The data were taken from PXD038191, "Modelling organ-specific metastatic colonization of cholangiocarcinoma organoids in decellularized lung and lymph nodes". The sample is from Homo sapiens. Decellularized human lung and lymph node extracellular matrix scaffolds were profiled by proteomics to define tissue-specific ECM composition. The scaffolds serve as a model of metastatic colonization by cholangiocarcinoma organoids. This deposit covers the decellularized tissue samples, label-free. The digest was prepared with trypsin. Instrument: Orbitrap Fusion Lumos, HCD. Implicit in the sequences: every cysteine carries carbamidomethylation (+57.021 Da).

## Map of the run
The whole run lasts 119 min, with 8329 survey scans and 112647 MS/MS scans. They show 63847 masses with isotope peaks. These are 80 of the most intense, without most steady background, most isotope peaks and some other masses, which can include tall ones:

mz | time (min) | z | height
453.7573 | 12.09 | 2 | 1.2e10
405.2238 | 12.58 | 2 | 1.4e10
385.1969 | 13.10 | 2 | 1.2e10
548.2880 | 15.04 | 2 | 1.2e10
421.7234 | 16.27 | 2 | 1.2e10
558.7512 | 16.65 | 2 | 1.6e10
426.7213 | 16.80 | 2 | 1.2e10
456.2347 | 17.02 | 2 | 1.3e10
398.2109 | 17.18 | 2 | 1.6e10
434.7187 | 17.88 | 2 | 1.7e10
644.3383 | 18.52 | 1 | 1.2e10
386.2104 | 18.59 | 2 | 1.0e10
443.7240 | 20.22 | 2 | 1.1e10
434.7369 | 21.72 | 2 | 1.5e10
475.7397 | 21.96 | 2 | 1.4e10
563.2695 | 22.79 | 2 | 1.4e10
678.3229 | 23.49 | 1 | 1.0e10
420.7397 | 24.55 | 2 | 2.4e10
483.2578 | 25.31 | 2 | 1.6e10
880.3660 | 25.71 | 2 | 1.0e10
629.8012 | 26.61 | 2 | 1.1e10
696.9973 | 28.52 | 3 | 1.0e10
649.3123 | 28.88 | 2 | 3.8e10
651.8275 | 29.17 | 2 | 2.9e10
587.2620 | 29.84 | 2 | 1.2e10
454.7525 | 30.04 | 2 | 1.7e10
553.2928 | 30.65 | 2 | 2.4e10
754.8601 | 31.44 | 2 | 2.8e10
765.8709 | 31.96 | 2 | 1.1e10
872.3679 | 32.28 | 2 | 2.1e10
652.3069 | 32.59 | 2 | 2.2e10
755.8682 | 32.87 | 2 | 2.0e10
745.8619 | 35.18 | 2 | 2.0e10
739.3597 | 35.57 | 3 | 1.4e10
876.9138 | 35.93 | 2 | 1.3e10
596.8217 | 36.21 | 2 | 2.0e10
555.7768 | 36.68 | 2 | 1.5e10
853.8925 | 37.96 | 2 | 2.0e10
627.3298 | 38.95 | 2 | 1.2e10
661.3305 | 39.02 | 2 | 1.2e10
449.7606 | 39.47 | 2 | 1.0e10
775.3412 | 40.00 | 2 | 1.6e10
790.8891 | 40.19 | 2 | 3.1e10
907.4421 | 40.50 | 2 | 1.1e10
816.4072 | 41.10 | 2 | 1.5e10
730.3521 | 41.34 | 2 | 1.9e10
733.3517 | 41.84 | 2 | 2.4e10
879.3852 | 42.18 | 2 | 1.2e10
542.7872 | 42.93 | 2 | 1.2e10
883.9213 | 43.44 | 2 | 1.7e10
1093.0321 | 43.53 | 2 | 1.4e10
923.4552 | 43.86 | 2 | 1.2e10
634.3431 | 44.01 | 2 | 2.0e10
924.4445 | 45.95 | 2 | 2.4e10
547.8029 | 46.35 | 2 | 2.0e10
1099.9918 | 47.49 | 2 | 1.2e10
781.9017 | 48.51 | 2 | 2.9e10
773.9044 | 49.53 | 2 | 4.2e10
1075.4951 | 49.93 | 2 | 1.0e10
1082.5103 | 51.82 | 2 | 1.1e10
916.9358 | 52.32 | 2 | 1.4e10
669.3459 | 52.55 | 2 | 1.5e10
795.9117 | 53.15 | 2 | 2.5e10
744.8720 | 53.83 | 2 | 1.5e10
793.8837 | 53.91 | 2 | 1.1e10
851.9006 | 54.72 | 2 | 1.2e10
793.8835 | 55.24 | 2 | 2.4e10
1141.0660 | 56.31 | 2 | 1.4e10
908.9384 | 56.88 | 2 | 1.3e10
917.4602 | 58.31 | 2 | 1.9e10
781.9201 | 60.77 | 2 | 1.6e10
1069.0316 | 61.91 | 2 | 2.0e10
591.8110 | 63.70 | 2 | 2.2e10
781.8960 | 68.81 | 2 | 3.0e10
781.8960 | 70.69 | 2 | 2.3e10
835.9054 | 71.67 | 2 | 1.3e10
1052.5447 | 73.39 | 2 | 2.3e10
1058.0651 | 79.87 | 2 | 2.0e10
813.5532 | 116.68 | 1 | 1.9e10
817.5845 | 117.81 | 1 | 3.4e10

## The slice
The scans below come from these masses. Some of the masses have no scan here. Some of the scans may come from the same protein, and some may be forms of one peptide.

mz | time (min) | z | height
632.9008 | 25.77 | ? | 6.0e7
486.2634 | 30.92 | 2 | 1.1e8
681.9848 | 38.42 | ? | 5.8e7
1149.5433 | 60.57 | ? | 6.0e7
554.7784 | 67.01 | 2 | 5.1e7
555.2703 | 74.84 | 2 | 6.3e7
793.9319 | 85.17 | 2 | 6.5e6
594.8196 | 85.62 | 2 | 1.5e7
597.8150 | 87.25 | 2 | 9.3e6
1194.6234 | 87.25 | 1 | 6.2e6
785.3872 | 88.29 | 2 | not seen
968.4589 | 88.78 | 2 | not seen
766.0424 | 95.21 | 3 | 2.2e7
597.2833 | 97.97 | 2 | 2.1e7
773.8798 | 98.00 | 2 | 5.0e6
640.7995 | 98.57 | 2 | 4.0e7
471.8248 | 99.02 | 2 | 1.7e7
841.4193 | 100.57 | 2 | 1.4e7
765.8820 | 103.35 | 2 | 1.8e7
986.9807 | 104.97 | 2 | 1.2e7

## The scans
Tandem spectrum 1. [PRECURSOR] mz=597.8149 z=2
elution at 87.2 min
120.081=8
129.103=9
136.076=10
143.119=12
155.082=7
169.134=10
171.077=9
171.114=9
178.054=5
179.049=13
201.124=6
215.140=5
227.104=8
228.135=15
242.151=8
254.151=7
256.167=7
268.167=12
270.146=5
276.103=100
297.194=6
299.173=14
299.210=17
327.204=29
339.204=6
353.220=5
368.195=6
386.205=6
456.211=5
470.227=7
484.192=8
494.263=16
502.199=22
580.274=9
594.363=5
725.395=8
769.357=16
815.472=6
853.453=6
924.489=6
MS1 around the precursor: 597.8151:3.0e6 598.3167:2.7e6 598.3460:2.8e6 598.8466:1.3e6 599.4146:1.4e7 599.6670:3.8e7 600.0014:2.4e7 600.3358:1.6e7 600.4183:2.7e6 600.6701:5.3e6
Assignment: AVGVVPGIPEPC
Est. probability: 0.99
Alternatives: none close
What each peak is: 143.119 a2, 155.082 PG internal, 171.114 b2, 179.049 y1, 227.104 PE internal, 228.135 b3, 254.151 VPG internal, 256.167 VGV internal, 268.167 PGI internal, 276.103 y2, 299.210 a4, 327.204 b4, 353.220 GVVP internal, 484.192 y4-H2O, 494.263 PGIPE internal, 502.199 y4, 769.357 y7

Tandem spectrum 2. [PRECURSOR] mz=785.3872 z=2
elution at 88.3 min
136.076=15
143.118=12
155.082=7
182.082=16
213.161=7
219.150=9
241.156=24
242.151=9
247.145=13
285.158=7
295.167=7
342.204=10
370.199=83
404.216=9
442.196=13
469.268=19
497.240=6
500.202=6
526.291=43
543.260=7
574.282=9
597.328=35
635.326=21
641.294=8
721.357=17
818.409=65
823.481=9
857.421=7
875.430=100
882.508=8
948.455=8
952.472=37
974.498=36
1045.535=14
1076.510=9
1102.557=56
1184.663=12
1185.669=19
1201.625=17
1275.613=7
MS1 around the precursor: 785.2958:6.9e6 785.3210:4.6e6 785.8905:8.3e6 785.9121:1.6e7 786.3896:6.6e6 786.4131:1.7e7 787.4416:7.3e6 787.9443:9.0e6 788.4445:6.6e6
Assignment: VFLQM[Oxidation]PSEQAAGLY
Est. probability: 0.90
Alternatives: none close
What each peak is: 136.076 imm Y, 182.082 y1, 219.150 a2, 247.145 b2, 295.167 y2, 635.326 b5, 948.455 b8, 1076.510 b9, 1275.613 b12

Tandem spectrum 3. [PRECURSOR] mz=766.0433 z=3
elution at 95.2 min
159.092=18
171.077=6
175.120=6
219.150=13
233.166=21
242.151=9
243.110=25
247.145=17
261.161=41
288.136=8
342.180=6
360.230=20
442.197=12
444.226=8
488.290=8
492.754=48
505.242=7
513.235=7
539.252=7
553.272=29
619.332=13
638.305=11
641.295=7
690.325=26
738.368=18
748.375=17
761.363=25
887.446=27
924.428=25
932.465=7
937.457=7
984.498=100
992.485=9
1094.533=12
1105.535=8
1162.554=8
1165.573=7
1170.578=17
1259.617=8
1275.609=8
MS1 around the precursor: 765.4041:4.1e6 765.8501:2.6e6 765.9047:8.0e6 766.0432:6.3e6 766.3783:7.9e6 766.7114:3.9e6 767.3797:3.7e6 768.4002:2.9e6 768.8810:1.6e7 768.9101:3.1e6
Assignment: VFLQMPSEQAAGLYAGQYVHS
Est. probability: 0.99
Alternatives: none close
What each peak is: 219.150 a2, 242.151 AGL internal, 243.110 y2, 247.145 b2, 342.180 y3, 360.230 b3, 442.197 PSEQ internal, 488.290 b4, 505.242 y4, 513.235 PSEQA internal, 539.252 y10-NH3 2+, 619.332 b5, 690.325 y6, 761.363 y7, 924.428 y8, 932.465 b8, 1094.533 y10, 1165.573 y11, 1259.617 b12

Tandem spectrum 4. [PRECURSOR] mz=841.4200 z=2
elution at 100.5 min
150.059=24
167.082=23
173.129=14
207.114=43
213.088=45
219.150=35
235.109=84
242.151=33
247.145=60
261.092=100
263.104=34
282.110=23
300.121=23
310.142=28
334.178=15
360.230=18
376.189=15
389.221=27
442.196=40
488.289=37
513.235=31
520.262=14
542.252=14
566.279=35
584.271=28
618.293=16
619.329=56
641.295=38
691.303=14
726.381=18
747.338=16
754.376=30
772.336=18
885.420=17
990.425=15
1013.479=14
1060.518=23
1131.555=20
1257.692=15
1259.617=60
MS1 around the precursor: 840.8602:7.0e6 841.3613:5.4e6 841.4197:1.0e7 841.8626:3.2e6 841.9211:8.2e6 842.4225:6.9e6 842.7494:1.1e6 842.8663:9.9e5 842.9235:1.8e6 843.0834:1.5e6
Compared with scan 3, this peptide measures about 614.28 Da lighter. Recurring here: that scan's b2, b3, b4, b5 and b12. Shifted by that mass: scan 3's y8 to 310.142 (y3 here).
Assignment: VFLQMPSEQAAGLYAG
Est. probability: 0.99
Alternatives: none close
What each peak is: 219.150 a2, 242.151 AGL internal, 247.145 b2, 310.142 y3, 334.178 GLY internal, 360.230 b3, 389.221 FLQ internal, 442.196 PSEQ internal, 488.289 b4, 513.235 PSEQA internal, 520.262 FLQM internal, 584.271 PSEQAA internal, 619.329 b5, 1060.518 b9, 1131.555 b10, 1259.617 b12

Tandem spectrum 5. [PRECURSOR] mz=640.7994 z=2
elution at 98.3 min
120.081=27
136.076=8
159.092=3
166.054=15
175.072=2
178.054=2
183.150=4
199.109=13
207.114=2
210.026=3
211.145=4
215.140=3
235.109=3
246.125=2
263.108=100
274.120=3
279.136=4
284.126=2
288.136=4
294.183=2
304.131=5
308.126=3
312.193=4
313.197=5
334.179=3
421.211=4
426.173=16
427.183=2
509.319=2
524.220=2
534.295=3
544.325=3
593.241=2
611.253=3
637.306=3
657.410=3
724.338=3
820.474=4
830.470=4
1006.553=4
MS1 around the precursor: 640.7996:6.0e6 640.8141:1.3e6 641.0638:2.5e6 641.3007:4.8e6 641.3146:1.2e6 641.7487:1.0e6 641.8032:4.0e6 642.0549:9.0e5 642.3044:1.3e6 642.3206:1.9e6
Assignment: SSFSGYLLYPM[Oxidation]
Est. probability: 0.35
Alternatives: none close
What each peak is: 120.081 imm F, 136.076 imm Y, 166.054 y1, 175.072 b2, 199.109 y2-CH4SO, 207.114 SF-CO internal, 235.109 SF internal, 263.108 y2, 304.131 b3-H2O, 308.126 SGY internal, 334.179 GYL internal, 421.211 SGYL internal, 426.173 y3, 611.253 b6-H2O, 724.338 b7-H2O

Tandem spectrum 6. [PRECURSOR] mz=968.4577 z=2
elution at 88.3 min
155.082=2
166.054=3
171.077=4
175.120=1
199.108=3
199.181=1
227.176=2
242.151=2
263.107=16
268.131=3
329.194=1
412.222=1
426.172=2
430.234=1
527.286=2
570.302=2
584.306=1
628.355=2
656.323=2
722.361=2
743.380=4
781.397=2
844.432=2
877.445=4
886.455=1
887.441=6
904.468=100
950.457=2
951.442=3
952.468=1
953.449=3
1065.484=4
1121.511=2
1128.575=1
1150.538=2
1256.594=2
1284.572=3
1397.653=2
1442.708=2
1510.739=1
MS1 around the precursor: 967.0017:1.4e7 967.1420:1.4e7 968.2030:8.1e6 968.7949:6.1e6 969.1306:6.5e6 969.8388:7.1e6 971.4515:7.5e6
Assignment: AGQYVHSSFSGYLLYP[Oxidation]M
Est. probability: 0.45
Alternatives: AGQYVHSSFSGYLLYPM[Oxidation], probability 0.40
These differ only in where the modification sits.
What each peak is for the first candidate: 263.107 y2, 426.172 y3, 656.323 b6, 1121.511 b11, 1284.572 b12, 1397.653 b13, 1510.739 b14

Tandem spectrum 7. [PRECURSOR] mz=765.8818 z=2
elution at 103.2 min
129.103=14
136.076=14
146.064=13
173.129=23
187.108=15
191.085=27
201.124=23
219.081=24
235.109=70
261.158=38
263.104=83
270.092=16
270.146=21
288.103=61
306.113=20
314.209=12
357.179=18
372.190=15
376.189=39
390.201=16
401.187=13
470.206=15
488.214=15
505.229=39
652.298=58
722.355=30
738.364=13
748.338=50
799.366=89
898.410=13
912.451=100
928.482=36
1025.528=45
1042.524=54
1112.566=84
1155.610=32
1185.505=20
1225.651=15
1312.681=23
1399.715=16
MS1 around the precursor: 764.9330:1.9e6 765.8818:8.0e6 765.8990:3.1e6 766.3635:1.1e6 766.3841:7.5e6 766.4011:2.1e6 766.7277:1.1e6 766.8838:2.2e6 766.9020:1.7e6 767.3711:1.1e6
Assignment: MSSLSILFFDENK
Est. probability: 0.99
Alternatives: none close
What each peak is: 129.103 y1-H2O, 173.129 SL-CO internal, 191.085 a2, 201.124 SL internal, 219.081 b2, 235.109 FD-CO internal, 261.158 y2, 263.104 FD internal, 288.103 b3-H2O, 306.113 b3, 314.209 LSI internal, 372.190 y3-H2O, 390.201 y3, 401.187 b4-H2O, 505.229 y4, 652.298 y5, 799.366 y6, 912.451 y7, 1025.528 y8, 1112.566 y9, 1225.651 y10, 1312.681 y11, 1399.715 y12

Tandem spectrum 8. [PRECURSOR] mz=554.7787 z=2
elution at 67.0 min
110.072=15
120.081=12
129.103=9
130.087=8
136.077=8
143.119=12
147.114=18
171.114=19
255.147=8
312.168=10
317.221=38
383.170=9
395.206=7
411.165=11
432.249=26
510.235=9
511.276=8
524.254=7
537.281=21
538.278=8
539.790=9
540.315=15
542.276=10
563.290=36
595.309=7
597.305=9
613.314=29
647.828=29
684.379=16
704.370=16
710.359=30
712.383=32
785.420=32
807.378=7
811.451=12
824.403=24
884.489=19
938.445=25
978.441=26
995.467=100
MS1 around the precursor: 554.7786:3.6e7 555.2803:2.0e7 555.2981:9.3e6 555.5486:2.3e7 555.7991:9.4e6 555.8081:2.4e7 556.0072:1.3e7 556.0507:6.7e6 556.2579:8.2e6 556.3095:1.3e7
Assignment: IGNNFMDGLK
Est. probability: 0.99
Alternatives: none close
What each peak is: 120.081 imm F, 129.103 y1-H2O, 130.087 y1-NH3, 143.119 a2, 147.114 y1, 171.114 b2, 317.221 y3, 432.249 y4, 563.290 y5, 710.359 y6, 807.378 y7-NH3, 824.403 y7, 938.445 y8, 978.441 y9-NH3, 995.467 y9

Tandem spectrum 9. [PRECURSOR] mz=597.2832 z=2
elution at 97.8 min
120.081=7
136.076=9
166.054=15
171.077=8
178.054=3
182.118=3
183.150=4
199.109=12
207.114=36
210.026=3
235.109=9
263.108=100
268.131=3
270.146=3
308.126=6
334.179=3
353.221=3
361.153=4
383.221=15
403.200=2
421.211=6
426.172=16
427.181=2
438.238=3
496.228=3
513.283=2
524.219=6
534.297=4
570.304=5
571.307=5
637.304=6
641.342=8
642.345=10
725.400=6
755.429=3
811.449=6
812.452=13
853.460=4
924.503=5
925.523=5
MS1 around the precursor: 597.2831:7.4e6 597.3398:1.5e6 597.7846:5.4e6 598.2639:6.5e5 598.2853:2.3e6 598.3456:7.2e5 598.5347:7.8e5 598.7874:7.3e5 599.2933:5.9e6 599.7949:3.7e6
Assignment: SFSGYLLYPM[Oxidation]
Est. probability: 0.45
Alternatives: none close
What each peak is: 120.081 imm F, 136.076 imm Y, 166.054 y1, 199.109 y2-CH4SO, 207.114 a2, 235.109 b2, 263.108 y2, 308.126 SGY internal, 334.179 GYL internal, 361.153 b4-H2O, 421.211 SGYL internal, 426.172 y3, 524.219 b5-H2O, 637.304 b6-H2O

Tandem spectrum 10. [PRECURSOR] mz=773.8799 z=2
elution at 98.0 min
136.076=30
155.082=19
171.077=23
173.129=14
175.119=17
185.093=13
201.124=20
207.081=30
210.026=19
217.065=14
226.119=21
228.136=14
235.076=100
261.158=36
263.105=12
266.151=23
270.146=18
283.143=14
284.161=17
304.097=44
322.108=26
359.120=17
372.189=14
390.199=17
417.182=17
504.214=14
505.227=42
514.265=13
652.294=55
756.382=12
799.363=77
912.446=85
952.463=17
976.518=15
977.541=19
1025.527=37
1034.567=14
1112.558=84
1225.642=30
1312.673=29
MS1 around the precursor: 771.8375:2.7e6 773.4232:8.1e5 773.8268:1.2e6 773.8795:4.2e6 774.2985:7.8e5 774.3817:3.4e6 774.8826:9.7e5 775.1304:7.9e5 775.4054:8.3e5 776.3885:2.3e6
Against scan 7, the neutral mass is about 16.00 Da heavier. Shared peaks include scan 7's y4, y5, y6, y7, y8, y9, y10 and y11. Shifted by that mass: scan 7's b2 to 235.076, b3 to 322.108.
Assignment: M[Oxidation]SSLSILFFDENK
Est. probability: 0.99
Alternatives: none close
What each peak is: 171.077 b2-CH4SO, 173.129 SL-CO internal, 201.124 SL internal, 207.081 a2, 217.065 b2-H2O, 235.076 b2, 261.158 y2, 263.105 FD internal, 304.097 b3-H2O, 322.108 b3, 359.120 DEN internal, 372.189 y3-H2O, 390.199 y3, 417.182 b4-H2O, 504.214 b5-H2O, 505.227 y4, 652.294 y5, 799.363 y6, 912.446 y7, 1025.527 y8, 1112.558 y9, 1225.642 y10, 1312.673 y11

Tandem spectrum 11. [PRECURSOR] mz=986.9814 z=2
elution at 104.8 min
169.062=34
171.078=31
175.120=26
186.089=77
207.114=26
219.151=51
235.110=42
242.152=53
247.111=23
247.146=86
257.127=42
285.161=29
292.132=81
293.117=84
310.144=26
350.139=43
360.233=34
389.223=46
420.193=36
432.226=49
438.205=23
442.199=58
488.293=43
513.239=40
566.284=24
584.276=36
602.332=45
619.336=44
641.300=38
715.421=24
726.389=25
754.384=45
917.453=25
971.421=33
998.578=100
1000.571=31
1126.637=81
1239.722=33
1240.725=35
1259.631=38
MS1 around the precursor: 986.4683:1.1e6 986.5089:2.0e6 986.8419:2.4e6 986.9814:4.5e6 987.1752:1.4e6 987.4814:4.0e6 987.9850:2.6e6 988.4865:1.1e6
Compared with scan 4, this peptide measures about 291.12 Da heavier. Shared peaks include scan 4's b2, b3, b4, b5 and b12.
Assignment: VFLQMPSEQAAGLYAGQY
Est. probability: 0.90
Alternatives: none close
What each peak is: 219.151 a2, 242.152 AGL internal, 247.146 b2, 257.127 AGQ internal, 292.132 y2-H2O, 293.117 y2-NH3, 310.144 y2, 350.139 y3-NH3, 360.233 b3, 389.223 FLQ internal, 420.193 y4-H2O, 438.205 y4, 442.199 PSEQ internal, 488.293 b4, 513.239 PSEQA internal, 584.276 PSEQAA internal, 619.336 b5, 1259.631 b12

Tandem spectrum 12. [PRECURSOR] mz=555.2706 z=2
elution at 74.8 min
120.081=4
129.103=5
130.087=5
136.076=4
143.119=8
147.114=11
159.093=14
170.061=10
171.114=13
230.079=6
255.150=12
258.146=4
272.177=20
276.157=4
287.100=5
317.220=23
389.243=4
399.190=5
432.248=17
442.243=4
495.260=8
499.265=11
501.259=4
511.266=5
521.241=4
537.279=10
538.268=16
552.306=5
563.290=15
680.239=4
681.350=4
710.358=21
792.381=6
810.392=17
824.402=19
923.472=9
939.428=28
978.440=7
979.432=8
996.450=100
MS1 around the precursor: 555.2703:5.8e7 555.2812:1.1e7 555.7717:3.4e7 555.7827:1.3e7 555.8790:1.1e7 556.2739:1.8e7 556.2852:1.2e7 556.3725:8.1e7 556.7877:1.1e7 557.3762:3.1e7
Against scan 8, this peptide measures about 0.98 Da heavier. The peaks in common include scan 8's b2, y1, y3, y4, y5, y6 and y7. Moved by the same mass: scan 8's y8 to 939.428, y9 to 996.450.
Assignment: IGN[Deamidated]NFMDGLK
Est. probability: 0.95
Alternatives: none close
What each peak is: 120.081 imm F, 129.103 y1-H2O, 130.087 y1-NH3, 143.119 a2, 147.114 y1, 171.114 b2, 230.079 N[Deamidated]N internal, 258.146 a3, 287.100 GN[Deamidated]N internal, 317.220 y3, 432.248 y4, 563.290 y5, 710.358 y6, 824.402 y7, 939.428 y8, 978.440 y9-H2O, 979.432 y9-NH3, 996.450 y9

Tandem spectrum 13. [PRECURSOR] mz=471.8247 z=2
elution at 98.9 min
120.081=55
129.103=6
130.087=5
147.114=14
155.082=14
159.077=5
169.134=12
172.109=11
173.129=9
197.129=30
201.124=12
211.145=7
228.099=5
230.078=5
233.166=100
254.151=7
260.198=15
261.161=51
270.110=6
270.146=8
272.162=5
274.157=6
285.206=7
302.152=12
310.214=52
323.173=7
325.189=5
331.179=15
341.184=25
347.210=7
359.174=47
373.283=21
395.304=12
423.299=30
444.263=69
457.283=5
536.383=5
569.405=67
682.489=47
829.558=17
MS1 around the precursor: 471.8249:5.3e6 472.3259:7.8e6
Assignment: LFLPVILK
Est. probability: 0.99
Alternatives: none close
What each peak is: 120.081 imm F, 129.103 y1-H2O, 130.087 y1-NH3, 147.114 y1, 169.134 PV-CO internal, 197.129 PV internal, 211.145 LP internal, 233.166 a2, 260.198 y2, 261.161 b2, 285.206 y5 2+, 310.214 LPV internal, 373.283 y3, 423.299 LPVI internal, 457.283 FLPV internal, 569.405 y5, 682.489 y6, 829.558 y7

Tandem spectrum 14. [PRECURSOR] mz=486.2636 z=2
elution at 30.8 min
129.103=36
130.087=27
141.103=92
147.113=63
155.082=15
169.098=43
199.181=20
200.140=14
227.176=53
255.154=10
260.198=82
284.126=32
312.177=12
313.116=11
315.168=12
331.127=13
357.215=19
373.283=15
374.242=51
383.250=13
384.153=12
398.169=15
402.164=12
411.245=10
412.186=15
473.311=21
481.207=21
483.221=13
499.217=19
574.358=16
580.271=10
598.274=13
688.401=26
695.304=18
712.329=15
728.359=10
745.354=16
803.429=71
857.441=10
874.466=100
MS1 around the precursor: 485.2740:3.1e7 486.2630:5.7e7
Assignment: APDNKADLK
Est. probability: 0.45
Alternatives: ADPNKADLK, probability 0.15; PADVNLSQK, probability 0.15
What each peak is for the first candidate: 129.103 y1-H2O, 130.087 y1-NH3, 141.103 a2, 147.113 y1, 169.098 b2, 200.140 KA internal, 260.198 y2, 284.126 b3, 315.168 KAD internal, 357.215 y3-H2O, 398.169 b4, 574.358 y5, 580.271 b6-NH3, 688.401 y6, 695.304 b7-NH3, 712.329 b7, 803.429 y7

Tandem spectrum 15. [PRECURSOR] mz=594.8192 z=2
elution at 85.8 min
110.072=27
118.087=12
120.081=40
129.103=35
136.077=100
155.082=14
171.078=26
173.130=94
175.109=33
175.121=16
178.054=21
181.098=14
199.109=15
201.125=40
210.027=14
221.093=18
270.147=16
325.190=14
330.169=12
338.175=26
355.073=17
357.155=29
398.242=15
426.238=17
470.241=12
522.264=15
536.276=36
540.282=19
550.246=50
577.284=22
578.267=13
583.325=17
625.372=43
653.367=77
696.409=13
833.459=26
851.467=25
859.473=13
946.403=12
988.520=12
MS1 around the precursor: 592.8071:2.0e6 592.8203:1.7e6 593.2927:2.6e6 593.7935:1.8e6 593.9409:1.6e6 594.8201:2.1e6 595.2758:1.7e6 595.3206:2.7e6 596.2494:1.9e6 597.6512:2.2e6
Assignment: SLEYLLLHSN
Est. probability: 0.99
Alternatives: none close
What each peak is: 110.072 imm H, 136.077 imm Y, 173.130 a2, 201.125 b2, 330.169 b3, 357.155 y3, 470.241 y4, 583.325 y5, 696.409 y6, 859.473 y7, 988.520 y8

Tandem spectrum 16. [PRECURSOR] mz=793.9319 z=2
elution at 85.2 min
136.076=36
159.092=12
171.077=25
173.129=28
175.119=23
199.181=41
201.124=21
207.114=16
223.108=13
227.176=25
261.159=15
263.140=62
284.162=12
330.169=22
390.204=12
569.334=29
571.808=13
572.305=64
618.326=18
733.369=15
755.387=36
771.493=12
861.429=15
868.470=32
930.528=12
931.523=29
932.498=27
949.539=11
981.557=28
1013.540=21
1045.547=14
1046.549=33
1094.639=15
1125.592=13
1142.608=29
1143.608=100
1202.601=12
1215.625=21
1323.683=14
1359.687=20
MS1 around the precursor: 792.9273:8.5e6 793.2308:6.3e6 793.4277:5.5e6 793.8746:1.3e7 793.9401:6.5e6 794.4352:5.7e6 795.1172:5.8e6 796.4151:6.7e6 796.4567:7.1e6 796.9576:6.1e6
Compared with scan 15, this peptide measures about 398.23 Da heavier. Recurring here: that scan's b2 and b3. Shifted by that mass: that scan's y3 to 755.387 (y6 here), y4 to 868.470 (y7 here), y5 to 981.557 (y8 here), y6 to 1094.639 (y9 here).
Assignment: SLEYLLLHSN[Deamidated]QLR
Est. probability: 0.60
Alternatives: SLEYLLLHSNQ[Deamidated]LR, probability 0.35
These differ only in where the modification sits.
What each peak is for the first candidate: 136.076 imm Y, 173.129 a2, 175.119 y1, 201.124 b2, 330.169 b3, 618.326 y5, 755.387 y6, 868.470 y7, 981.557 y8, 1094.639 y9

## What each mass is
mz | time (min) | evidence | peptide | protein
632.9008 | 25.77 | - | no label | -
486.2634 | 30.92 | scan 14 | APDNKADLK (only a guess) | -
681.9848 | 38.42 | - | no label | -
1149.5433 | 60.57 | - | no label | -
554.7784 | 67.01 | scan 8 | IGNNFMDGLK | CNN1
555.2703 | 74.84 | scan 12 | IGN[Deamidated]NFMDGLK | CNN1
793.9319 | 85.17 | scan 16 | SLEYLLLHSN[Deamidated]QLR (site uncertain) | PODN
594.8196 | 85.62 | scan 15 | SLEYLLLHSN | PODN
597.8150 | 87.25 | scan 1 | AVGVVPGIPEPC | BMP3
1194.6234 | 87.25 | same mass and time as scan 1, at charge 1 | AVGVVPGIPEPC | BMP3
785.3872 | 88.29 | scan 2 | VFLQM[Oxidation]PSEQAAGLY | COL8A1
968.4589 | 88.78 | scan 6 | AGQYVHSSFSGYLLYP[Oxidation]M (site uncertain) | COL8A1
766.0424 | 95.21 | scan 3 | VFLQMPSEQAAGLYAGQYVHS | COL8A1
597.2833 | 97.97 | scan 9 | SFSGYLLYPM[Oxidation] (only a guess) | COL8A1, if the peptide is right
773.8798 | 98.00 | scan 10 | M[Oxidation]SSLSILFFDENK | BMP3
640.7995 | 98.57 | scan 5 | SSFSGYLLYPM[Oxidation] (only a guess) | COL8A1, if the peptide is right
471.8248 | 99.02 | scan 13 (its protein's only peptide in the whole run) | LFLPVILK | GXYLT2 (rests on one peptide)
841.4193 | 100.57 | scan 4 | VFLQMPSEQAAGLYAG | COL8A1
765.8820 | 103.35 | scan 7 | MSSLSILFFDENK | BMP3
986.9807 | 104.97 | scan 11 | VFLQMPSEQAAGLYAGQY | COL8A1

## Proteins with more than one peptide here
- Scans 1, 7 and 10: 2 peptides of Bone morphogenetic protein 3 (BMP3, P12645). These scans cover residues 425-436 and 442-454 of its 472 residues.
- Scans 2, 3, 4, 6 and 11: 5 peptides of Collagen alpha-1(VIII) chain (COL8A1, P27658). These scans cover residues 714-744 of its 744 residues. Scans 5 and 9 may belong here too.
- Scans 15 and 16: 2 peptides of Podocan (PODN, Q7Z5L7). These scans cover residues 334-346 of its 613 residues.